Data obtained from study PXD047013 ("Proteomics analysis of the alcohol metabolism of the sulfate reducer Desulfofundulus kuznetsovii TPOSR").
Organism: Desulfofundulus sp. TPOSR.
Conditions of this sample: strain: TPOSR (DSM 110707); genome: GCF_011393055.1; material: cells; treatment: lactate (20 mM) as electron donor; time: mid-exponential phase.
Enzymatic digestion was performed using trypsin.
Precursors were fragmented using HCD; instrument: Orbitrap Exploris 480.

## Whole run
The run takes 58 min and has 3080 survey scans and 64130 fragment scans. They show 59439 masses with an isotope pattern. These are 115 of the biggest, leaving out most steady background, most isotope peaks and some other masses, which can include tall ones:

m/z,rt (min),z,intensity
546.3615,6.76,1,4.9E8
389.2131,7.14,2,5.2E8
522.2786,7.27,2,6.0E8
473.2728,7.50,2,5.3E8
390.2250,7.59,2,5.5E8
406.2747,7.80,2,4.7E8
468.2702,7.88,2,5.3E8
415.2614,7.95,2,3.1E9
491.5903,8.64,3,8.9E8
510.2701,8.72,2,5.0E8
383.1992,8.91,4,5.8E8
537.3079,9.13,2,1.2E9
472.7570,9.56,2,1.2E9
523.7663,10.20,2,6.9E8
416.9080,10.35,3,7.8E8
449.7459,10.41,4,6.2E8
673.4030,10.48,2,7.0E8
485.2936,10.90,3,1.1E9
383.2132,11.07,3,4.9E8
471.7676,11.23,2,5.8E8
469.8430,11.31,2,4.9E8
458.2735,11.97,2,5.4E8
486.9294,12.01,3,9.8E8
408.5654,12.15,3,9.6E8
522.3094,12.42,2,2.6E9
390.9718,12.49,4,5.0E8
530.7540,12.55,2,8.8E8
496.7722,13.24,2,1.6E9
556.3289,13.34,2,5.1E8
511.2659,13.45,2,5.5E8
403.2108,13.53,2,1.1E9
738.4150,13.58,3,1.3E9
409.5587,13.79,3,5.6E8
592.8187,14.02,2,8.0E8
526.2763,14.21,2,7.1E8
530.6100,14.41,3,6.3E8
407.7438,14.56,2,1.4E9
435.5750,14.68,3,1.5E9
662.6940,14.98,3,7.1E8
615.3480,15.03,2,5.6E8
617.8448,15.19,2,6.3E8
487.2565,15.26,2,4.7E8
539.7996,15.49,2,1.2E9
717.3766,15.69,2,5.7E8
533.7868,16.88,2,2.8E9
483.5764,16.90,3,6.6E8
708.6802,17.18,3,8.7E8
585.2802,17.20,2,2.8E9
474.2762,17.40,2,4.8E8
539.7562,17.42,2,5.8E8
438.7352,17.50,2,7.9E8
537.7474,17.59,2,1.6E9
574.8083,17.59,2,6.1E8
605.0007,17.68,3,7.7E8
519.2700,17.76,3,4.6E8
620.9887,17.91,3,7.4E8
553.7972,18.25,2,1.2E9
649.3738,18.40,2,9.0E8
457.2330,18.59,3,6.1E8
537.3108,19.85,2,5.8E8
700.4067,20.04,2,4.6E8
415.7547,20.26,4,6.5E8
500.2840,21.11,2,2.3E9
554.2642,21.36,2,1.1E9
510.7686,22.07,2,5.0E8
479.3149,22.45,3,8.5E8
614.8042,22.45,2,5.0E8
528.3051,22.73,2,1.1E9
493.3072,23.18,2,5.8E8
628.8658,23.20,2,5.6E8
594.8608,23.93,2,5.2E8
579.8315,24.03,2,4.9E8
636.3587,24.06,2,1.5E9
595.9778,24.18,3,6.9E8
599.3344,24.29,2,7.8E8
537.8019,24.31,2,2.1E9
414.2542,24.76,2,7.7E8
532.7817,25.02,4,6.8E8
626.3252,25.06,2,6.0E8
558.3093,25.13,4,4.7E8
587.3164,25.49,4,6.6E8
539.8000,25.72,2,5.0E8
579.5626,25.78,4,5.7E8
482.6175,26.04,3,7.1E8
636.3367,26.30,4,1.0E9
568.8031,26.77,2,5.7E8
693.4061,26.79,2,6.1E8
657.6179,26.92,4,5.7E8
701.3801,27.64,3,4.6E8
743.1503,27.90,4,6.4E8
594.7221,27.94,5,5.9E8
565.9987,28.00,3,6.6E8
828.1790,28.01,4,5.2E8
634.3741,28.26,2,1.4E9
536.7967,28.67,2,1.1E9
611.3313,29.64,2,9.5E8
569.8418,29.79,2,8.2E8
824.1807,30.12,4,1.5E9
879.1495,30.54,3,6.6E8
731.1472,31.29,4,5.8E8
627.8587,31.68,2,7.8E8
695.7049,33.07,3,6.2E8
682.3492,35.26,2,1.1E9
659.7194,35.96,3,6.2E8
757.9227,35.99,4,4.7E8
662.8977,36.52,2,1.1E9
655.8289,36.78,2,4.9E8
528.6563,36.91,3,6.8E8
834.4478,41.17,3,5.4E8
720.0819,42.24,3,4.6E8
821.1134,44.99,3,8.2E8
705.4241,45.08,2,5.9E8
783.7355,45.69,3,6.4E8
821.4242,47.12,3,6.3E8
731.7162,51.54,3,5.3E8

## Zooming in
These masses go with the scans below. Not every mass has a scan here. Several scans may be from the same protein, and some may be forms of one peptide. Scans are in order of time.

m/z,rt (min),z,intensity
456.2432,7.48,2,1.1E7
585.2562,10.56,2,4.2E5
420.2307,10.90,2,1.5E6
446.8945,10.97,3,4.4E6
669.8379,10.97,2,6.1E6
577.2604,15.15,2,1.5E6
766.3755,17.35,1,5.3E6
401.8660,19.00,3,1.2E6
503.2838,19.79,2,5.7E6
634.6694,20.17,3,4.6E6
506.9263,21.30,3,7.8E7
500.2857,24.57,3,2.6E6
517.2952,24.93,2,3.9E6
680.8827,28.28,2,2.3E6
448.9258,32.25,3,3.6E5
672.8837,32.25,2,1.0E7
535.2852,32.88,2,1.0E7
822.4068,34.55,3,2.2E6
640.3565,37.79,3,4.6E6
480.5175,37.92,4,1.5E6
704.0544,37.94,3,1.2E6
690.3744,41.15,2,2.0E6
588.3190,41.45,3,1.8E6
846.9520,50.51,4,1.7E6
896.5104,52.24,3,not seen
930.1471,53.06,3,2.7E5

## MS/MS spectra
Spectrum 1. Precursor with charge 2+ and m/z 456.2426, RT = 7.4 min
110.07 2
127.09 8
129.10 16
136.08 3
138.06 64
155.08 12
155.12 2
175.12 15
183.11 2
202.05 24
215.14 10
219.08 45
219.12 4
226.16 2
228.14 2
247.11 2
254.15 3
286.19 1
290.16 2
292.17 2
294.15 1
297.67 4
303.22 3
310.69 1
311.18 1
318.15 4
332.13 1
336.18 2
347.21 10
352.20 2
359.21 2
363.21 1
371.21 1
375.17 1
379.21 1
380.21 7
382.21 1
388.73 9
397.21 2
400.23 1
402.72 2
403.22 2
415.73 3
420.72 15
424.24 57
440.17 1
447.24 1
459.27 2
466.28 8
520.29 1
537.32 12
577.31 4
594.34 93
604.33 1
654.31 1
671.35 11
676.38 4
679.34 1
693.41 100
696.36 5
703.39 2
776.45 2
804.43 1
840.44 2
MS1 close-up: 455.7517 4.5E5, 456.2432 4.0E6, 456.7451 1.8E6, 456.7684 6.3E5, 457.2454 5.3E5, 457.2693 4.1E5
Possible sequences:
#1 AM(ox)VGAYKR [almost certain]
Protein: Probable membrane transporter protein (SAMN02745219_00220, A0A1M6APR0, Desulfofundulus thermosubterraneus)
Annotated peaks: {"y6+": 693.41, "y5+": 594.34, "precursor-CH4SO++": 424.24, "b2+": 219.08, "y7++": 420.72, "y1+": 175.12, "b2-CH4SO+": 155.08, "y4+": 537.32, "y6++": 347.21, "y7-CH4SO++": 388.73, "y3+": 466.28, "y6-NH3+": 676.38, "b3+": 318.15, "int. M(ox)V-CO": 219.12, "y5++": 297.67, "y5-NH3+": 577.31, "b3-CH4SO+": 254.15, "imm Y": 136.08, "y2+": 303.22, "y7-CH4SO+": 776.45, "a3+": 290.16, "y7+": 840.44, "int. M(ox)V": 247.11, "int. VGA": 228.14, "int. YK": 292.17, "precursor-H2O++": 447.24, "b4+": 375.17, "b5-CH4SO+": 382.21, "y4-NH3+": 520.29, "y2-NH3+": 286.19, "int. AYK": 363.21}

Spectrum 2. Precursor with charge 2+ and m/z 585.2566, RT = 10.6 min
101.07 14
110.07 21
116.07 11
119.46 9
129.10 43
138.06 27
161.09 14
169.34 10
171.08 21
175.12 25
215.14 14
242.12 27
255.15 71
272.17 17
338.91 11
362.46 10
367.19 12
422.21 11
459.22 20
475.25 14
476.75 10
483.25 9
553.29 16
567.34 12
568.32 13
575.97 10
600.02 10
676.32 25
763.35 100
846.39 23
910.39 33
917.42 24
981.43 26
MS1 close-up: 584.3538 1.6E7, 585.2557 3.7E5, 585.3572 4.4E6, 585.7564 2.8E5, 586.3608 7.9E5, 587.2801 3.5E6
Possible sequences:
#1 STAM(ox)SSNWNR [almost certain]
Protein: Transcriptional regulator, CarD family (SAMN02745219_01603, A0A1M6G2L5, Desulfofundulus thermosubterraneus)
Annotated peaks: {"y6+": 763.35, "y7+": 910.39, "b3-H2O+": 242.12, "y8+": 981.43, "y1+": 175.12, "y5+": 676.32, "y8-CH4SO+": 917.42, "y7-CH4SO+": 846.39, "b2-H2O+": 171.08, "a2+": 161.09, "y3+": 475.25}

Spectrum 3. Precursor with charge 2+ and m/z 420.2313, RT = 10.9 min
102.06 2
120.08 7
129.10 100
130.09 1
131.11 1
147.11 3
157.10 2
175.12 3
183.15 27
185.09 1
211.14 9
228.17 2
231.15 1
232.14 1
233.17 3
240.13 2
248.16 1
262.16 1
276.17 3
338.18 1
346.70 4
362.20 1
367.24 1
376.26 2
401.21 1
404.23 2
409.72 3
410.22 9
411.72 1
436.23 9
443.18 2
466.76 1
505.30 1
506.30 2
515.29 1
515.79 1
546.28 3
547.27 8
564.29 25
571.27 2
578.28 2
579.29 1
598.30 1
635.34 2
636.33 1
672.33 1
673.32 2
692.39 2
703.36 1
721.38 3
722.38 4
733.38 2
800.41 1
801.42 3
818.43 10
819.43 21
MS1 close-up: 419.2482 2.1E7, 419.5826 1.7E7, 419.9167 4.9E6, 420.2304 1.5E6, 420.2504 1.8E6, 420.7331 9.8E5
Possible sequences:
#1 FKQGFGR [almost certain]
Protein: 3'-5' exonuclease DinG (dinG, A0A1M6DII0, Desulfofundulus thermosubterraneus)
Annotated peaks: {"y5+": 564.29, "y4+": 436.23, "y5-NH3+": 547.27, "imm F": 120.08, "y6++": 346.70, "b2+": 276.17, "y1+": 175.12, "y6+": 692.39, "b3+": 404.23, "y6-NH3++": 338.18, "precursor-NH3++": 411.72, "y2+": 232.14}

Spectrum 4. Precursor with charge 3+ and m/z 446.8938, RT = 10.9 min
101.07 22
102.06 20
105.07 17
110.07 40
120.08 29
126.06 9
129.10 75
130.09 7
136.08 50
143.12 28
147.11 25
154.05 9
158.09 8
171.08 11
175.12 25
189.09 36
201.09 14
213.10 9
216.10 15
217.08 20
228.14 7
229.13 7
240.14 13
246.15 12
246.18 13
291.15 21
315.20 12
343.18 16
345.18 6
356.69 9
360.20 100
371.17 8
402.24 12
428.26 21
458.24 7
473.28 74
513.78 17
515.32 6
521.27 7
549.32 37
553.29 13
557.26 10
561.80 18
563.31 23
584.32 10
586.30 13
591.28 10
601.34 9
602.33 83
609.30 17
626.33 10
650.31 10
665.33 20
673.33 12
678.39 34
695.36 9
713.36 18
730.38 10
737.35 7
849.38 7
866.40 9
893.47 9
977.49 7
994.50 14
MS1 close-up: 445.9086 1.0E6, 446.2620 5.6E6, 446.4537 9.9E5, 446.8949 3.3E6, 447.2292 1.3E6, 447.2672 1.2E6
Possible sequences:
#1 SEKTYQEINAR [almost certain]
Protein: Uncharacterized conserved protein, DUF39 family (SAMN02745219_02792, A0A1M6K6F4, Desulfofundulus thermosubterraneus)
Annotated peaks: {"y3+": 360.20, "y5+": 602.33, "y4+": 473.28, "imm Y": 136.08, "a2+": 189.09, "y1+": 175.12, "imm Q": 101.07, "b2+": 217.08, "imm E": 102.06, "y6-NH3+": 713.36, "y9++": 561.80, "b5+": 609.30, "y3-NH3+": 343.18, "y8+": 994.50, "y9-NH3++": 553.29, "y2+": 246.15, "y10++": 626.33, "y5-H2O+": 584.32, "b5-H2O+": 591.28, "y6+": 730.38, "y6-H2O++": 356.69, "b7+": 866.40, "y1-NH3+": 158.09, "b6+": 737.35, "b7-NH3+": 849.38, "y8-NH3+": 977.49, "y2-NH3+": 229.13, "int. IN": 228.14, "int. KTYQ": 521.27, "b3+": 345.18}

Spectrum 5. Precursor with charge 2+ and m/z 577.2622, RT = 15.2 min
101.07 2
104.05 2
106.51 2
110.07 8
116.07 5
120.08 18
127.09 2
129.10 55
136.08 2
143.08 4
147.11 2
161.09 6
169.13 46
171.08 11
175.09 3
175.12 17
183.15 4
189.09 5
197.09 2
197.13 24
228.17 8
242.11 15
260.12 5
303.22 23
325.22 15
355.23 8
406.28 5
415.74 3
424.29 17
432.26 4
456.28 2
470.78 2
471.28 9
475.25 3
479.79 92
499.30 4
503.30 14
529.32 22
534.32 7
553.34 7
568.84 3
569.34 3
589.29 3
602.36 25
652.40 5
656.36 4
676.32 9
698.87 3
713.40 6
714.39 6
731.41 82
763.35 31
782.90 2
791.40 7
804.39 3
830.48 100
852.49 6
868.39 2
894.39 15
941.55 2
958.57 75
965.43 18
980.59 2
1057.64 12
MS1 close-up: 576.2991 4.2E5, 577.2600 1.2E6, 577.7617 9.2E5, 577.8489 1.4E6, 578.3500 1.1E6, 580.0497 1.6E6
Against scan 2, this peptide measures about 15.99 Da lighter. Recurring here: that scan's y1+, y5+ and y6+. Shifted by that mass: scan 2's y7+ to 894.39, y8+ to 965.43.
Possible sequences:
#1 STAMSSNWNR [highly likely]
Protein: Transcriptional regulator, CarD family (SAMN02745219_01603, A0A1M6G2L5, Desulfofundulus thermosubterraneus)
Annotated peaks: {"y6+": 763.35, "y8+": 965.43, "y1+": 175.12, "y7+": 894.39, "b3-H2O+": 242.11, "b2-H2O+": 171.08, "y5+": 676.32, "a2+": 161.09, "b2+": 189.09, "b3+": 260.12, "y4+": 589.29, "imm M": 104.05}

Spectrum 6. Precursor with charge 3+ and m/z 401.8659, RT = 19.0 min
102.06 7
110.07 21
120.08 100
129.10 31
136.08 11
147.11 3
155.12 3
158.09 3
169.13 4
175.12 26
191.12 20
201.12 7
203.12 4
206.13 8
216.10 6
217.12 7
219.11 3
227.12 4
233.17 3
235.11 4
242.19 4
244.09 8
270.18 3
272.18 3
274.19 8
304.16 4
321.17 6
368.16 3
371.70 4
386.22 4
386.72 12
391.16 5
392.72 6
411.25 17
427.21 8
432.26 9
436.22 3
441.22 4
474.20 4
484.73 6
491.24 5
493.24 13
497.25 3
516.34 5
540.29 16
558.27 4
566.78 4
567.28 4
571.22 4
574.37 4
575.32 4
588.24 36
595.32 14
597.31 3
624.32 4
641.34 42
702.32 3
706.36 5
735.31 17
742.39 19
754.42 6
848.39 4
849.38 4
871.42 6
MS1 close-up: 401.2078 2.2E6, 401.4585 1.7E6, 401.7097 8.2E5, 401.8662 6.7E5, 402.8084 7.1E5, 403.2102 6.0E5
Possible sequences:
#1 AFNEFYKER [almost certain]
Protein: Transposase (SAMN02745219_00844, A0A1M6D6S1, Desulfofundulus thermosubterraneus)
Annotated peaks: {"imm F": 120.08, "y1+": 175.12, "a2+": 191.12, "y5+": 742.39, "y4+": 595.32, "y7++": 493.24, "imm Y": 136.08, "y3+": 432.26, "int. NE": 244.09, "y6-H2O++": 427.21, "imm E": 102.06, "y6+": 871.42, "int. NE-CO": 216.10, "y7-NH3++": 484.73, "int. FNE": 391.16, "y5++": 371.70, "y2+": 304.16, "y8++": 566.78, "y8-NH3++": 558.27, "y1-NH3+": 158.09, "b2+": 219.11, "y6++": 436.22}
Another precursor seems to contribute: LNRDSDFLTEHVR (4+, m/z 401.21): y2+ 274.19, y3+ 411.25, y4+ 540.29, y5+ 641.34, b7+ 848.39

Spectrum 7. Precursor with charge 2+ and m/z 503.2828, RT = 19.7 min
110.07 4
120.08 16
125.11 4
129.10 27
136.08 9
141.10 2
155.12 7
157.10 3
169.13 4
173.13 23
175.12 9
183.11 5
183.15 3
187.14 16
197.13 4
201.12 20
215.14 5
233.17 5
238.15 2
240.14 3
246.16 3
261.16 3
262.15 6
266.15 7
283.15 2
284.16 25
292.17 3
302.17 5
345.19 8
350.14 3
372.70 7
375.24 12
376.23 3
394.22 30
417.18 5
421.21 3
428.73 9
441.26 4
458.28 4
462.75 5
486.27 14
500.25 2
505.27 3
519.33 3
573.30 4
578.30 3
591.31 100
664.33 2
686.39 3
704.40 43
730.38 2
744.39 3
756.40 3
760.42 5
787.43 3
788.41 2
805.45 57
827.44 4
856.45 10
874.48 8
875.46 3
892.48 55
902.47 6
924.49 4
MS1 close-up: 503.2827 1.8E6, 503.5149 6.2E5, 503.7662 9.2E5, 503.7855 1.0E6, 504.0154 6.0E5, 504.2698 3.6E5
Possible sequences:
#1 LSTLSEISR [almost certain]
Protein: Transcriptional regulator, IclR family (SAMN02745219_02379, A0A1M6INQ4, Desulfofundulus thermosubterraneus)
Annotated peaks: {"y5+": 591.31, "y7+": 805.45, "y8+": 892.48, "y6+": 704.40, "y7-H2O++": 394.22, "b3-H2O+": 284.16, "a2+": 173.13, "b2+": 201.12, "int. TL-CO": 187.14, "y4-H2O+": 486.27, "y3+": 375.24, "y1+": 175.12, "y2+": 262.15, "b2-H2O+": 183.11, "int. TL": 215.14, "b3+": 302.17, "int. TL-H2O": 197.13, "y5-H2O+": 573.30, "y7-H2O+": 787.43, "y6-H2O+": 686.39}

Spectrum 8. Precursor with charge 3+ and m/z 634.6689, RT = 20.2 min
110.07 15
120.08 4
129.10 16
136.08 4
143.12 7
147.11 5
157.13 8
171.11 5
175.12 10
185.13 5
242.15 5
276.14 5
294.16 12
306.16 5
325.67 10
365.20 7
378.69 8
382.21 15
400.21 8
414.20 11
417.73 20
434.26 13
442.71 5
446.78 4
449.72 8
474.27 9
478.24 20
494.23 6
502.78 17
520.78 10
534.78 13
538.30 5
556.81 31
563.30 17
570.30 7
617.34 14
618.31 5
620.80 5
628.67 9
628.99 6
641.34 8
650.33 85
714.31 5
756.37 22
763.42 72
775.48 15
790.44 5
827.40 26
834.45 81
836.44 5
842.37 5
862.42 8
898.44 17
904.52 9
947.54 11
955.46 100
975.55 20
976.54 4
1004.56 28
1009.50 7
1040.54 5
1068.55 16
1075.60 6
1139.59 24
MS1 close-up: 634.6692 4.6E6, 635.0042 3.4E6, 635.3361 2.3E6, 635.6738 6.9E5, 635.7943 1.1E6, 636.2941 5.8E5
Possible sequences:
#1 INRAADDAAGLAISEKMR [almost certain]
Protein: Flagellin (GFC01_04115, A0A6N7INB4, Desulfofundulus thermobenzoicus)
Annotated peaks: {"b10+": 955.46, "y5+": 650.33, "y7+": 834.45, "y6+": 763.42, "y9+": 1004.56, "b8+": 827.40, "b12+": 1139.59, "b7+": 756.37, "b10++": 478.24, "y7++": 417.73, "y4+": 563.30, "b9+": 898.44, "y9++": 502.78, "b11+": 1068.55, "y6++": 382.21, "y3+": 434.26, "b11++": 534.78, "y8+": 947.54, "b8++": 414.20, "y1+": 175.12, "y5++": 325.67, "y8++": 474.27, "precursor-H2O+++": 628.67, "b6+": 641.34, "b9++": 449.72, "b7++": 378.69, "int. LA-CO": 157.13, "b12++": 570.30, "int. GL-CO": 143.12, "precursor-NH3+++": 628.99, "y10+": 1075.60, "int. LA": 185.13, "y2+": 306.16, "y10++": 538.30, "int. AGL": 242.15, "int. GL": 171.11}

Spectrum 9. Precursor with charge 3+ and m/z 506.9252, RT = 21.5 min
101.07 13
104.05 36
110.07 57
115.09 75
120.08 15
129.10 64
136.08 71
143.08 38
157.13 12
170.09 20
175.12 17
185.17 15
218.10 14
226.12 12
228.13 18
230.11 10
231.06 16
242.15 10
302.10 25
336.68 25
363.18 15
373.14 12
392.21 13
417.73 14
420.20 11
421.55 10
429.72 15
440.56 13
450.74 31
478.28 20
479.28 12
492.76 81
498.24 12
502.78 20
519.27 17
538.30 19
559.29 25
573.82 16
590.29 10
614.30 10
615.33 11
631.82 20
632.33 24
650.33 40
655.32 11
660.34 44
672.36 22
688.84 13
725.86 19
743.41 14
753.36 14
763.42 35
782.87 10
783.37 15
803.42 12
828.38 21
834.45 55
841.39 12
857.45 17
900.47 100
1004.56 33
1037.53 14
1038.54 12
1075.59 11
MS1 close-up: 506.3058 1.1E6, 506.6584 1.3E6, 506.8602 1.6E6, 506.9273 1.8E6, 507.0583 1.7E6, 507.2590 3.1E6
Relative to scan 8, the neutral mass is about 383.23 Da lighter. The peaks in common include that scan's y5+, y6+, y7+, y7++, y9+, y9++, y10+ and y10++. Shifted by that mass: scan 8's b7+ to 373.14 (b4+ here).
Possible sequences:
#1 AADDAAGLAISEKMR [almost certain]
Protein: Flagellin (GFC01_04115, A0A6N7INB4, Desulfofundulus thermobenzoicus)
Annotated peaks: {"a2+": 115.09, "y7+": 834.45, "y5+": 650.33, "b2+": 143.08, "imm M": 104.05, "y6+": 763.42, "y9+": 1004.56, "int. ADD": 302.10, "y9++": 502.78, "y10++": 538.30, "y1+": 175.12, "y11++": 573.82, "y7++": 417.73, "y13++": 688.84, "b4+": 373.14, "y10+": 1075.59, "int. AGL": 242.15, "a3+": 230.11}
Another precursor seems to contribute: MKTQTYVLNMGPQHPSTHGVFR (5+, m/z 506.66): b5+ 590.29, y7+ 803.42, y8+ 900.47, y9+ 1037.53

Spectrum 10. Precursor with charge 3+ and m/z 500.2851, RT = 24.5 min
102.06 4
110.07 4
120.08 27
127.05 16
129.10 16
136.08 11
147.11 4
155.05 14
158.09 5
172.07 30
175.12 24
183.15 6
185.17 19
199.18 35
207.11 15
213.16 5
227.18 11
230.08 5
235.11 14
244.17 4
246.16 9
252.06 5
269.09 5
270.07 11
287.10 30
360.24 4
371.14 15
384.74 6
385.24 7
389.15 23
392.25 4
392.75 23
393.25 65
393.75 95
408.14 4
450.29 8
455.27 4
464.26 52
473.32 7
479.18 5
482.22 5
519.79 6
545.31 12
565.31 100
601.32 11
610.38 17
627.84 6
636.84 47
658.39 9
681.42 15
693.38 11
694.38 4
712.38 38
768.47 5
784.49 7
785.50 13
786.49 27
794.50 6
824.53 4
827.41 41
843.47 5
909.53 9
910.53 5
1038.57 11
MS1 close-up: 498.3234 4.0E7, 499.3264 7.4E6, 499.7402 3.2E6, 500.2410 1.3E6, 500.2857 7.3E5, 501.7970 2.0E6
Possible sequences:
#1 IIAYEDLAHLRGK [almost certain]
Protein: Transposase (SAMN02745219_00844, A0A1M6D6S1, Desulfofundulus thermosubterraneus)
Annotated peaks: {"y11++": 636.84, "a2+": 199.18, "y5+": 610.38, "y1-H2O+": 129.10, "y6+": 681.42, "y10++": 601.32, "b2+": 227.18, "y12++": 693.38, "y9+": 1038.57, "imm Y": 136.08, "y8+": 909.53, "y4+": 473.32, "y7+": 794.50, "y9++": 519.79, "y11-H2O++": 627.84, "int. AYED": 479.18, "y3+": 360.24, "y8++": 455.27, "int. YED": 408.14, "y1+": 147.11, "imm H": 110.07, "imm E": 102.06}
Another precursor seems to contribute: GNDFTAFAR (2+, m/z 499.74): b2+ 172.07, y1+ 175.12, y2+ 246.16, b3+ 287.10, y4+ 464.26, y5+ 565.31, y6+ 712.38, y7+ 827.41

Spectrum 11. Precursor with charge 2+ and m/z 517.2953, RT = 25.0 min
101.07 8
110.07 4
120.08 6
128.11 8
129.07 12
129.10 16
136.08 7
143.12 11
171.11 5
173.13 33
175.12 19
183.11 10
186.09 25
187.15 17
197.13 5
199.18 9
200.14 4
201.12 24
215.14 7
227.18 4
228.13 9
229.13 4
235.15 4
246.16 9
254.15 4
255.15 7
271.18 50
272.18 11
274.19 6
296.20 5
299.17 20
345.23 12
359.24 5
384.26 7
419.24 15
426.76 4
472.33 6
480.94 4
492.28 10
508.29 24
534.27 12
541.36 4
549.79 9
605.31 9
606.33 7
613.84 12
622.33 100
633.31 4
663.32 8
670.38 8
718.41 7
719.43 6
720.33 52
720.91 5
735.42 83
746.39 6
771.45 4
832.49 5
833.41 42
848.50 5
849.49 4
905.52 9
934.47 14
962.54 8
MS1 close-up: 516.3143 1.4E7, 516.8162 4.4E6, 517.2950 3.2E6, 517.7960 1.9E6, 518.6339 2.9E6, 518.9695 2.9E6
Possible sequences:
#1 AGGLINYVAR [almost certain]
Protein: 3-isopropylmalate dehydratase small subunit (leuD, A0A1M6E4X9, Desulfofundulus thermosubterraneus)
Annotated peaks: {"y5+": 622.33, "y6+": 735.42, "a4+": 271.18, "b3+": 186.09, "y4+": 508.29, "b4+": 299.17, "y1+": 175.12, "b2+": 129.07, "y3+": 345.23, "int. GL-CO": 143.12, "y2+": 246.16, "y8+": 905.52, "int. IN": 228.13, "int. LI-CO": 199.18, "y9+": 962.54, "a2+": 101.07, "imm Y": 136.08, "y7+": 848.50, "int. GL": 171.11, "int. IN-CO": 200.14, "y2-NH3+": 229.13, "int. LI": 227.18}

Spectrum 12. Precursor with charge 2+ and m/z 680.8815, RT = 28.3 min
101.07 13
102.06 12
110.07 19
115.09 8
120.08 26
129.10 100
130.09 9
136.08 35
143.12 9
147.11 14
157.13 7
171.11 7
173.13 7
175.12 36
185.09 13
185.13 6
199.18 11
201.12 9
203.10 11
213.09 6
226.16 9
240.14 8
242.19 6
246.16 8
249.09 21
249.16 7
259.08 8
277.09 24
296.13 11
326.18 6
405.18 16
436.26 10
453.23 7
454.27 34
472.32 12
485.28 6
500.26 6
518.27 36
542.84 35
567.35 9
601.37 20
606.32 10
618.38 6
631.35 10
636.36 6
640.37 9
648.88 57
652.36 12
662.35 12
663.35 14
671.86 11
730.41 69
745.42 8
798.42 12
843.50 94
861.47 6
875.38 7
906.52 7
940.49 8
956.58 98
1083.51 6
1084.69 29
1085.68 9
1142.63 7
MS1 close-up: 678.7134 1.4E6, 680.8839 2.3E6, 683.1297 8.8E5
Possible sequences:
#1 M(ox)EKLIEEIIAR [almost certain]
Protein: 4Fe-4S ferredoxin-type domain-containing protein (SAMN02745219_02390, A0A1M6IPT0, Desulfofundulus thermosubterraneus)
Annotated peaks: {"y8+": 956.58, "y7+": 843.50, "y6+": 730.41, "precursor-CH4SO++": 648.88, "y1+": 175.12, "b4+": 518.27, "y9++": 542.84, "b4-CH4SO+": 454.27, "b2+": 277.09, "a2+": 249.09, "y5+": 601.37, "b3+": 405.18, "imm E": 102.06, "y4+": 472.32, "b5+": 631.35, "b2-H2O+": 259.08, "y2+": 246.16, "int. IA-CO": 157.13, "b4-H2O+": 500.26, "b2-CH4SO+": 213.09, "int. KL": 242.19, "int. IA": 185.13}

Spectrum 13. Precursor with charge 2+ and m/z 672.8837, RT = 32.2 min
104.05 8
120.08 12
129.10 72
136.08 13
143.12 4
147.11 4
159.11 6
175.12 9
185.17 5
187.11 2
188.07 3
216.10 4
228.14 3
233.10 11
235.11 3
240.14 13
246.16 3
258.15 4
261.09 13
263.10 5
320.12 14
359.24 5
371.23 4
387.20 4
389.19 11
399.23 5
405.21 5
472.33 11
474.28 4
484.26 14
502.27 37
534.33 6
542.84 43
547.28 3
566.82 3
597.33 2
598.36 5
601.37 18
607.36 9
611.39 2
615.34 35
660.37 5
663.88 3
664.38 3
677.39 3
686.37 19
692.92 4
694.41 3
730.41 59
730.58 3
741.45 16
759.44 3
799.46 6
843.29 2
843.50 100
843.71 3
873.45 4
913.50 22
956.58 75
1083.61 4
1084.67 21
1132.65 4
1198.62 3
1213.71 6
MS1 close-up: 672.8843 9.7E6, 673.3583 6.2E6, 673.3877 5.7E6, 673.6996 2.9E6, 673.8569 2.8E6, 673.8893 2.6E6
Against scan 12, this peptide measures about 16.00 Da lighter. Recurring here: scan 12's y1+, y2+, y4+, y5+, y6+, y7+, y8+ and y9++. Shifted by that mass: that scan's b2+ to 261.09, b3+ to 389.19, b4+ to 502.27.
Possible sequences:
#1 MEKLIEEIIAR [almost certain]
Protein: 4Fe-4S ferredoxin-type domain-containing protein (SAMN02745219_02390, A0A1M6IPT0, Desulfofundulus thermosubterraneus)
Annotated peaks: {"y7+": 843.50, "y8+": 956.58, "y6+": 730.41, "y9++": 542.84, "b4+": 502.27, "y9+": 1084.67, "y5+": 601.37, "b4-H2O+": 484.26, "b2+": 261.09, "int. EK-H2O": 240.14, "a2+": 233.10, "b3+": 389.19, "y4+": 472.33, "y1+": 175.12, "y10++": 607.36, "imm M": 104.05, "y10+": 1213.71, "y9-NH3++": 534.33, "y10-H2O++": 598.36, "y3+": 359.24, "int. EKL": 371.23, "a4+": 474.28, "int. EK": 258.15, "b7+": 873.45, "y2+": 246.16, "precursor-H2O++ isotope": 664.38, "precursor-H2O++": 663.88}

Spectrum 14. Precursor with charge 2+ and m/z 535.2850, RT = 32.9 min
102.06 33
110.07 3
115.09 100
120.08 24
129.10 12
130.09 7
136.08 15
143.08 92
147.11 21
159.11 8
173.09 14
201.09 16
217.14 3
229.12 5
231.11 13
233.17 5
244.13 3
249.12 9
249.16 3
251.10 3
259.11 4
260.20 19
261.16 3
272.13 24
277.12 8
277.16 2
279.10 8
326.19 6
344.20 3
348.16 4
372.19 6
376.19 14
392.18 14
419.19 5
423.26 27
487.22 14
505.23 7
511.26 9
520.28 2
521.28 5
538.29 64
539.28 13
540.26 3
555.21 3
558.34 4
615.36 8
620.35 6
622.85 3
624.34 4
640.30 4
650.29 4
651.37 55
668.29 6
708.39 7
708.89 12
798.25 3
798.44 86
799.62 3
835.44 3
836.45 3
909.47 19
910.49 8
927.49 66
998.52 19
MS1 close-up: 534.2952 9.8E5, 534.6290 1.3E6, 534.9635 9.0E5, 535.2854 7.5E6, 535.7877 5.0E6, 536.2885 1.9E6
Possible sequences:
#1 AAEFIDYLK [almost certain]
Protein: Transcriptional regulator, IclR family (SAMN02745219_02379, A0A1M6INQ4, Desulfofundulus thermosubterraneus)
Annotated peaks: {"a2+": 115.09, "b2+": 143.08, "y6+": 798.44, "y7+": 927.49, "y4+": 538.29, "y5+": 651.37, "imm E": 102.06, "y3+": 423.26, "imm F": 120.08, "b3+": 272.13, "y1+": 147.11, "y8+": 998.52, "y2+": 260.20, "y7-H2O+": 909.47, "int. AE": 201.09, "imm Y": 136.08, "int. IDY": 392.18, "int. AE-CO": 173.09, "int. FID": 376.19, "y1-H2O+": 129.10, "int. EF-CO": 249.12, "int. DY": 279.10, "int. EF": 277.12, "y1-NH3+": 130.09, "int. EFID": 505.23, "y5++": 326.19, "int. FI-CO": 233.17, "int. ID": 229.12, "b4+": 419.19, "int. AEF": 348.16, "int. EF-H2O": 259.11, "int. YL-CO": 249.16, "int. FI": 261.16, "a3+": 244.13, "int. DY-CO": 251.10, "y4-H2O+": 520.28, "int. YL": 277.16}
Another precursor seems to contribute: HGGIVGVFGYGGGVIGR (3+, m/z 534.63): y6+ 558.34, y7+ 615.36, b7+ 620.35, y9+ 835.44

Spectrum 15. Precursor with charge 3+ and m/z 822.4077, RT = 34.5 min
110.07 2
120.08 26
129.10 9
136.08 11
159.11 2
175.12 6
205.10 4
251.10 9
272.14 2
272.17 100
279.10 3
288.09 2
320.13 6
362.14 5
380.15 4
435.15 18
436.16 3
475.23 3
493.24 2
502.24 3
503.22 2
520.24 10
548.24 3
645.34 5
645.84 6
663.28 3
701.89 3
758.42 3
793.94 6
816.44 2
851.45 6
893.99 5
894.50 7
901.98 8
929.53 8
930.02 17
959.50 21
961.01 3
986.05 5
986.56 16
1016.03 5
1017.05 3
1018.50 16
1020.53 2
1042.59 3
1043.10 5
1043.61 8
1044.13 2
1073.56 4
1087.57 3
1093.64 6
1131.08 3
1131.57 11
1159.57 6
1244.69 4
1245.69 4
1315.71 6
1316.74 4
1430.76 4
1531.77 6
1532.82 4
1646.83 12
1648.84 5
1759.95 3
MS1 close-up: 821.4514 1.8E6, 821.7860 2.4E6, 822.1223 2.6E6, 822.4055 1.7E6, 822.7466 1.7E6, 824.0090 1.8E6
Possible sequences:
#1 FGDDIDTDAIIPARYLNTSDPR [almost certain]
Protein: 3-isopropylmalate dehydratase small subunit (leuD, A0A1M6E4X9, Desulfofundulus thermosubterraneus)
Annotated peaks: {"y2+": 272.17, "imm F": 120.08, "y17++": 959.50, "b4+": 435.15, "imm Y": 136.08, "a5+": 520.24, "y16++": 901.98, "y1+": 175.12, "y15++": 851.45, "y14++": 793.94, "y21++": 1159.57, "y11++ isotope": 645.84, "b3+": 320.13, "y18++": 1016.03, "y11++": 645.34, "b2+": 205.10, "y19++": 1073.56, "y20++": 1131.08, "y12++": 701.89, "b5+": 548.24, "y13++": 758.42, "b6+": 663.28, "int. GDD": 288.09}

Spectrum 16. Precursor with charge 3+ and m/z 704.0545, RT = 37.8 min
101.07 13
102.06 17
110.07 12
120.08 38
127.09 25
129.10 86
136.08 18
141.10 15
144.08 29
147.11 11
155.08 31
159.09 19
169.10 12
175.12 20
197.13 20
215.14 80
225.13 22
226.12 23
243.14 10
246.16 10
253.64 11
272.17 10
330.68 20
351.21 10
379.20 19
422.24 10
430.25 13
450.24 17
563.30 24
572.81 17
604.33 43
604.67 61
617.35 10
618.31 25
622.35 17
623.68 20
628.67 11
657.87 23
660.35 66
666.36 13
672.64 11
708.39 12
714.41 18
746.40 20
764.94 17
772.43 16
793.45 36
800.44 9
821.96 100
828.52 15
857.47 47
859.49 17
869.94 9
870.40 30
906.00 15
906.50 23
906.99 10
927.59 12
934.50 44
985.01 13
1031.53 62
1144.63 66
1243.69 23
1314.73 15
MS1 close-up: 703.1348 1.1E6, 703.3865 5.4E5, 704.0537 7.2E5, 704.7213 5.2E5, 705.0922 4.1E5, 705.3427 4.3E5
Possible sequences:
#1 ELGPAGGTLAVIGDLKQMSPR [almost certain]
Protein: Uncharacterized conserved protein, DUF39 family (SAMN02745219_02792, A0A1M6K6F4, Desulfofundulus thermosubterraneus)
Annotated peaks: {"y16++": 821.96, "a2+": 215.14, "y10+": 1144.63, "y9+": 1031.53, "y17++": 857.47, "y19++": 934.50, "y15++": 793.45, "int. GP": 155.08, "int. GP-CO": 127.09, "y5+": 618.31, "y12++": 657.87, "y11+": 1243.69, "y18++ isotope": 906.50, "int. GPA": 226.12, "b2-H2O+": 225.13, "y6+": 746.40, "y1+": 175.12, "b4-H2O+": 379.20, "y13++": 714.41, "y7+": 859.49, "y14++": 764.94, "y10++": 572.81, "a1+": 102.06, "b5-H2O+": 450.24, "y11++": 622.35, "y12+": 1314.73, "y18++": 906.00, "int. PA-CO": 141.10, "imm Q": 101.07, "y7++": 430.25, "int. PA": 169.10, "b2+": 243.14, "a3+": 272.17}

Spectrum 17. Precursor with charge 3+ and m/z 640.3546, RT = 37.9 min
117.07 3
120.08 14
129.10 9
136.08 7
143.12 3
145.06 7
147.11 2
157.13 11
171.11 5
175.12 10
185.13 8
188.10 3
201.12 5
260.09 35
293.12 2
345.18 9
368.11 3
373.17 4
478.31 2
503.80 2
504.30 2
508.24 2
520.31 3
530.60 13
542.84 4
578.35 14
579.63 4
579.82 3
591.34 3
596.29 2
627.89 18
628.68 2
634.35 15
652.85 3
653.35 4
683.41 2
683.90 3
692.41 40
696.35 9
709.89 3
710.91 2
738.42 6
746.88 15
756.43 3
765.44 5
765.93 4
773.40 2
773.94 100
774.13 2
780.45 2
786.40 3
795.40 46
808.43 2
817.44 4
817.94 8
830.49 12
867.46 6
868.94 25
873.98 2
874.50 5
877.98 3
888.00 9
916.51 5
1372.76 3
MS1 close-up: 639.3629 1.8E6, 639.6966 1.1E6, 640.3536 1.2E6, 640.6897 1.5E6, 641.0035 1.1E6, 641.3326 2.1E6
Possible sequences:
#1 SGDIYEVAEVVRNLAKR [almost certain]
Protein: Transcriptional regulator, CarD family (SAMN02745219_01603, A0A1M6G2L5, Desulfofundulus thermosubterraneus)
Annotated peaks: {"y13++": 773.94, "y12++": 692.41, "b3+": 260.09, "y11++": 627.89, "precursor-H2O+++": 634.35, "y10++": 578.35, "y14++": 830.49, "int. LA-CO": 157.13, "y1+": 175.12, "y15++": 888.00, "a4+": 345.18, "int. LA": 185.13, "imm Y": 136.08, "b2+": 145.06, "int. VA": 171.11, "y16++": 916.51, "y13-NH3++": 765.44, "b4+": 373.17, "y9++": 542.84, "y12-NH3++": 683.90, "a2+": 117.07, "int. VA-CO": 143.12, "y8++": 478.31, "int. YE": 293.12, "b14++": 773.40}

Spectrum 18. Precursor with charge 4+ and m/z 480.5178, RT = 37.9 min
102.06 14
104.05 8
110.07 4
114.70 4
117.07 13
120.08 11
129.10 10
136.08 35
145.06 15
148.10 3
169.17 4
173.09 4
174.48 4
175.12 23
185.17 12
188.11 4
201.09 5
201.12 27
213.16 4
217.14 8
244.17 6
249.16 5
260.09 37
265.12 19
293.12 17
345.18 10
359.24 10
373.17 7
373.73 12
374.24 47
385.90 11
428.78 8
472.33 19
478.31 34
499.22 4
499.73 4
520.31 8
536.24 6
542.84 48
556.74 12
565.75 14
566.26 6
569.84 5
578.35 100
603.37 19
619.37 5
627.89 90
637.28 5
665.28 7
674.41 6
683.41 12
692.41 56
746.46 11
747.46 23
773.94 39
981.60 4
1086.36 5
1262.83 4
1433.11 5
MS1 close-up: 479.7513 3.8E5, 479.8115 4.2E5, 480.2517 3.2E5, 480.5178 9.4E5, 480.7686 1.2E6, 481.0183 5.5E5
The same neutral mass as scan 17, at another charge and at about the same time. Recurring here: scan 17's b4+, y1+, y8++, y9++, y10++, y11++, y12++ and y13++.
Possible sequences:
#1 SGDIYEVAEVVRNLAKR [almost certain]
Protein: Transcriptional regulator, CarD family (SAMN02745219_01603, A0A1M6G2L5, Desulfofundulus thermosubterraneus)
Annotated peaks: {"y10++": 578.35, "y11++": 627.89, "y12++": 692.41, "y9++": 542.84, "y13++": 773.94, "b3+": 260.09, "imm Y": 136.08, "y8++": 478.31, "y1+": 175.12, "int. YE-CO": 265.12, "int. YE": 293.12, "b2+": 145.06, "imm E": 102.06, "a2+": 117.07, "y12-H2O++": 683.41, "y10+++": 385.90, "a4+": 345.18, "y7++": 428.78, "b6+": 665.28, "b4+": 373.17, "b5+": 536.24, "y10-NH3++": 569.84, "int. AE": 201.09, "a6+": 637.28, "int. AE-CO": 173.09}

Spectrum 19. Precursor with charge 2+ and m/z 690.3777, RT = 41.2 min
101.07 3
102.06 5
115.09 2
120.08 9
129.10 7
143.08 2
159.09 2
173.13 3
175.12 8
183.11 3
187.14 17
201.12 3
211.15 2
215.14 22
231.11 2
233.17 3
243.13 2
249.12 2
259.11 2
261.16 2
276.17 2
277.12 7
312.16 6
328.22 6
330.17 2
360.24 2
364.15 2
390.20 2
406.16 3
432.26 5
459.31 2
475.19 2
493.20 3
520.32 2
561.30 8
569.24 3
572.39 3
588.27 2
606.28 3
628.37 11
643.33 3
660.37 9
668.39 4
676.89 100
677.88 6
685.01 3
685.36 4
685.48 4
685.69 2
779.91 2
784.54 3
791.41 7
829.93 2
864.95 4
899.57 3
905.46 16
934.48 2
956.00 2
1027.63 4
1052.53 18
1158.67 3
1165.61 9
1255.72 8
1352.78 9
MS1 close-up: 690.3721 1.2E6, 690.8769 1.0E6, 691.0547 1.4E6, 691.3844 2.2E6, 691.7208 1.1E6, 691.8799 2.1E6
Possible sequences: not identified

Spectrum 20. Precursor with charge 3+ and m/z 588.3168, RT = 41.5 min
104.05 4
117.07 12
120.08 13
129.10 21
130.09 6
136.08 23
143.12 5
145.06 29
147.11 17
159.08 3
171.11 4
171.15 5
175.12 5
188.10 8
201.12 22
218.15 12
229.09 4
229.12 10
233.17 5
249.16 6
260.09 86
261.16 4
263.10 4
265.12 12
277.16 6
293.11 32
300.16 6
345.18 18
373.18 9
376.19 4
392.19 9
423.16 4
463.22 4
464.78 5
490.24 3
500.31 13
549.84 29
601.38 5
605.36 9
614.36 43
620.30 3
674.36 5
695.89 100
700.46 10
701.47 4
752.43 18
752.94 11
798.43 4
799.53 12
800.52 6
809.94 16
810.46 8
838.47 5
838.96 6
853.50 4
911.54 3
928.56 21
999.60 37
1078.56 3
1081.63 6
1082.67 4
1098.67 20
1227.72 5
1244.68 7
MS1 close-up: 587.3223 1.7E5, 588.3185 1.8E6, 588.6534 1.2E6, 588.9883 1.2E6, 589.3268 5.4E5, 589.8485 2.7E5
Relative to scan 17, the neutral mass is about 156.11 Da lighter. Shared peaks include that scan's b2+, b3+ and b4+. Moved by the same mass, divided by the ion's charge: that scan's y9++ to 464.78 (y8++ here), y10++ to 500.31 (y9++ here), y11++ to 549.84 (y10++ here), y12++ to 614.36 (y11++ here), y13++ to 695.89 (y12++ here).
Possible sequences:
#1 SGDIYEVAEVVRNLAK [almost certain]
Protein: Transcriptional regulator, CarD family (SAMN02745219_01603, A0A1M6G2L5, Desulfofundulus thermosubterraneus)
Annotated peaks: {"y12++": 695.89, "b3+": 260.09, "y11++": 614.36, "y9+": 999.60, "int. YE": 293.11, "y10++": 549.84, "b2+": 145.06, "imm Y": 136.08, "y2-NH3+": 201.12, "y1-H2O+": 129.10, "y8+": 928.56, "y10+": 1098.67, "a4+": 345.18, "y13++": 752.43, "y1+": 147.11, "y14++": 809.94, "y9++": 500.31, "a2+": 117.07, "y7+": 799.53, "int. YE-CO": 265.12, "y2+": 218.15, "int. DI": 229.12, "y6+": 700.46, "b4+": 373.18, "y11-H2O++": 605.36, "int. IY-CO": 249.16, "int. IY": 277.16, "int. EVA": 300.16, "y1-NH3+": 130.09, "y10-NH3+": 1081.63, "y15++ isotope": 838.96, "int. VA-CO": 143.12, "y5+": 601.38, "y11+": 1227.72, "y15++": 838.47, "y8++": 464.78, "int. VA": 171.11, "int. YEVA": 463.22, "y8-NH3+": 911.54}

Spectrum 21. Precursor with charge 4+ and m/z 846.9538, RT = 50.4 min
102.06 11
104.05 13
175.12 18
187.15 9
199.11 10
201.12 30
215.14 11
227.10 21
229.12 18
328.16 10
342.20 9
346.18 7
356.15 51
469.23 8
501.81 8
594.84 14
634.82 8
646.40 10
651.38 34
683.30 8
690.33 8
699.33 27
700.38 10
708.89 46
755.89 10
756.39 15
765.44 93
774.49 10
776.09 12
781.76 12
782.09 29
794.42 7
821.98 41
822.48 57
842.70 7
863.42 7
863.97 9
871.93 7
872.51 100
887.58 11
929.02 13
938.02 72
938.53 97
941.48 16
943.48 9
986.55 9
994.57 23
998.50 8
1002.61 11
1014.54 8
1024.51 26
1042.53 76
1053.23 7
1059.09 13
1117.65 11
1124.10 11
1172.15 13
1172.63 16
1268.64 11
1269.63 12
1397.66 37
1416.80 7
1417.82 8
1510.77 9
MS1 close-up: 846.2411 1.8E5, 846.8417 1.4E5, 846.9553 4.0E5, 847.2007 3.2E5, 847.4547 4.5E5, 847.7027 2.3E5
Possible sequences:
#1 MFAVEHWGVKPDLMTVAKSIASGMPLSGVIGR [about even]
Protein: a variant or close relative of (S)-3-amino-2-methylpropionate transaminase (SAMN02745219_03246, A0A1M6LV49, Desulfofundulus thermosubterraneus), if the peptide is right
Annotated peaks: {"y18++": 872.51, "y19++ isotope": 938.53, "y19++": 938.02, "y17++ isotope": 822.48, "y17++": 821.98, "b12+": 1397.66, "y20++": 994.57, "y1+": 175.12, "b13++ isotope": 756.39, "y19-H2O++": 929.02, "imm M": 104.05, "imm E": 102.06, "b13++": 755.89, "b13+": 1510.77, "y10+": 986.55, "y18-NH3++": 863.97, "b12-H2O++": 690.33, "int. LMT": 346.18, "b15-NH3++": 863.42, "b15++": 871.93, "precursor-NH3++++": 842.70}

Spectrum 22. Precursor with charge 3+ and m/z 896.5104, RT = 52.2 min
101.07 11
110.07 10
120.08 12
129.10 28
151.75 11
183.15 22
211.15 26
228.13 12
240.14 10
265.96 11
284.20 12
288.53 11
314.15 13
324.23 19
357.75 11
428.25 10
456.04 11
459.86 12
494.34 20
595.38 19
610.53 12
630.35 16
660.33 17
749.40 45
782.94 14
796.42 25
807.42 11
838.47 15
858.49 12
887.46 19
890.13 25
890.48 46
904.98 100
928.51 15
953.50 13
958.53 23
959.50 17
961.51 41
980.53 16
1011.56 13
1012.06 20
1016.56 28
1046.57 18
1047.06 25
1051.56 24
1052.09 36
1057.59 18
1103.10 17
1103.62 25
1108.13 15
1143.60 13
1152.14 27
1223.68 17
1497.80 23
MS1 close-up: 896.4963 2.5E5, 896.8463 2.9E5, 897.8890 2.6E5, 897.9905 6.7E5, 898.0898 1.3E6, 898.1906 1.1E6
Possible sequences: not identified

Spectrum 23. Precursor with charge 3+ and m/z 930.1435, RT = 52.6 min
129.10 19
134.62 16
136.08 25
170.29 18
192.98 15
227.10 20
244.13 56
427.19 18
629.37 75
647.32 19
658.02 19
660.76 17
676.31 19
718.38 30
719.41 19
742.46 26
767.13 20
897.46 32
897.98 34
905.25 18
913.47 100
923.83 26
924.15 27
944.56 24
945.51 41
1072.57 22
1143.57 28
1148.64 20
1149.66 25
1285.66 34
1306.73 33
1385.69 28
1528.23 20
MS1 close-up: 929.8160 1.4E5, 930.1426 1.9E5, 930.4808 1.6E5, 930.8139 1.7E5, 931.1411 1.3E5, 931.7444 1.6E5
Possible sequences: unknown

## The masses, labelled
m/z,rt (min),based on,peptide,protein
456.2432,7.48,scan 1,AM(ox)VGAYKR,Probable membrane transporter protein (A0A1M6APR0)
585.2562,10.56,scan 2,STAM(ox)SSNWNR,"Transcriptional regulator, CarD family (A0A1M6G2L5)"
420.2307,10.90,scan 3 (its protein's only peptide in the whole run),FKQGFGR,dinG (rests on one peptide)
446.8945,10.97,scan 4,SEKTYQEINAR,"Uncharacterized conserved protein, DUF39 family (A0A1M6K6F4)"
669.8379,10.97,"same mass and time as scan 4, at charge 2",SEKTYQEINAR,"Uncharacterized conserved protein, DUF39 family (A0A1M6K6F4)"
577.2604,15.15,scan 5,STAMSSNWNR,"Transcriptional regulator, CarD family (A0A1M6G2L5)"
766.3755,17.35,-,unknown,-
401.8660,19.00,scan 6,AFNEFYKER,Transposase (A0A1M6D6S1)
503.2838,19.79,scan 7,LSTLSEISR,"Transcriptional regulator, IclR family (A0A1M6INQ4)"
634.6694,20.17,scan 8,INRAADDAAGLAISEKMR,Flagellin (A0A6N7INB4)
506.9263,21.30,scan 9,AADDAAGLAISEKMR,Flagellin (A0A6N7INB4)
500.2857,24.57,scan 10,IIAYEDLAHLRGK,Transposase (A0A1M6D6S1)
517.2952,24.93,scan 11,AGGLINYVAR,leuD
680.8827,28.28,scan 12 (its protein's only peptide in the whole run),M(ox)EKLIEEIIAR,4Fe-4S ferredoxin-type domain-containing protein (A0A1M6IPT0) (rests on one peptide)
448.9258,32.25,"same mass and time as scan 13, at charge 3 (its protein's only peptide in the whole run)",MEKLIEEIIAR,4Fe-4S ferredoxin-type domain-containing protein (A0A1M6IPT0) (rests on one peptide)
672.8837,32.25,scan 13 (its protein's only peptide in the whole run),MEKLIEEIIAR,4Fe-4S ferredoxin-type domain-containing protein (A0A1M6IPT0) (rests on one peptide)
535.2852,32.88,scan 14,AAEFIDYLK,"Transcriptional regulator, IclR family (A0A1M6INQ4)"
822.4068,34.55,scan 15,FGDDIDTDAIIPARYLNTSDPR,leuD
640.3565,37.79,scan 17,SGDIYEVAEVVRNLAKR,"Transcriptional regulator, CarD family (A0A1M6G2L5)"
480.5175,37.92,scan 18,SGDIYEVAEVVRNLAKR,"Transcriptional regulator, CarD family (A0A1M6G2L5)"
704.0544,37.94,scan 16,ELGPAGGTLAVIGDLKQMSPR,"Uncharacterized conserved protein, DUF39 family (A0A1M6K6F4)"
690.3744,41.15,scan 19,unknown,-
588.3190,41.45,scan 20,SGDIYEVAEVVRNLAK,"Transcriptional regulator, CarD family (A0A1M6G2L5)"
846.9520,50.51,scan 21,MFAVEHWGVKPDLMTVAKSIASGMPLSGVIGR (uncertain),"a variant or close relative of (S)-3-amino-2-methylpropionate transaminase (A0A1M6LV49), if the peptide is right"
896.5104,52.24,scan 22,unknown,-
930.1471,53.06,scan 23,unknown,-

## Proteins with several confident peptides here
- Scans 2, 5, 17, 18 and 20: 3 peptides of Transcriptional regulator, CarD family (SAMN02745219_01603, A0A1M6G2L5, Desulfofundulus thermosubterraneus). These scans cover residues 77-86 and 97-113 of its 158 residues.
- Scans 4 and 16: 2 peptides of Uncharacterized conserved protein, DUF39 family (SAMN02745219_02792, A0A1M6K6F4, Desulfofundulus thermosubterraneus). These scans cover residues 2-12 and 248-268 of its 397 residues.
- Scans 6 and 10: 2 peptides of Transposase (SAMN02745219_00844, A0A1M6D6S1, Desulfofundulus thermosubterraneus). These scans cover residues 339-347 and 351-363 of its 477 residues.
- Scans 7 and 14: 2 peptides of Transcriptional regulator, IclR family (SAMN02745219_02379, A0A1M6INQ4, Desulfofundulus thermosubterraneus). These scans cover residues 32-40 and 84-92 of its 278 residues.
- Scans 8 and 9: 2 peptides of Flagellin (GFC01_04115, A0A6N7INB4, Desulfofundulus thermobenzoicus). These scans cover residues 36-53 of its 406 residues.
- Scans 11 and 15: 2 peptides of 3-isopropylmalate dehydratase small subunit (leuD, A0A1M6E4X9, Desulfofundulus thermosubterraneus). These scans cover residues 11-32 and 152-161 of its 165 residues.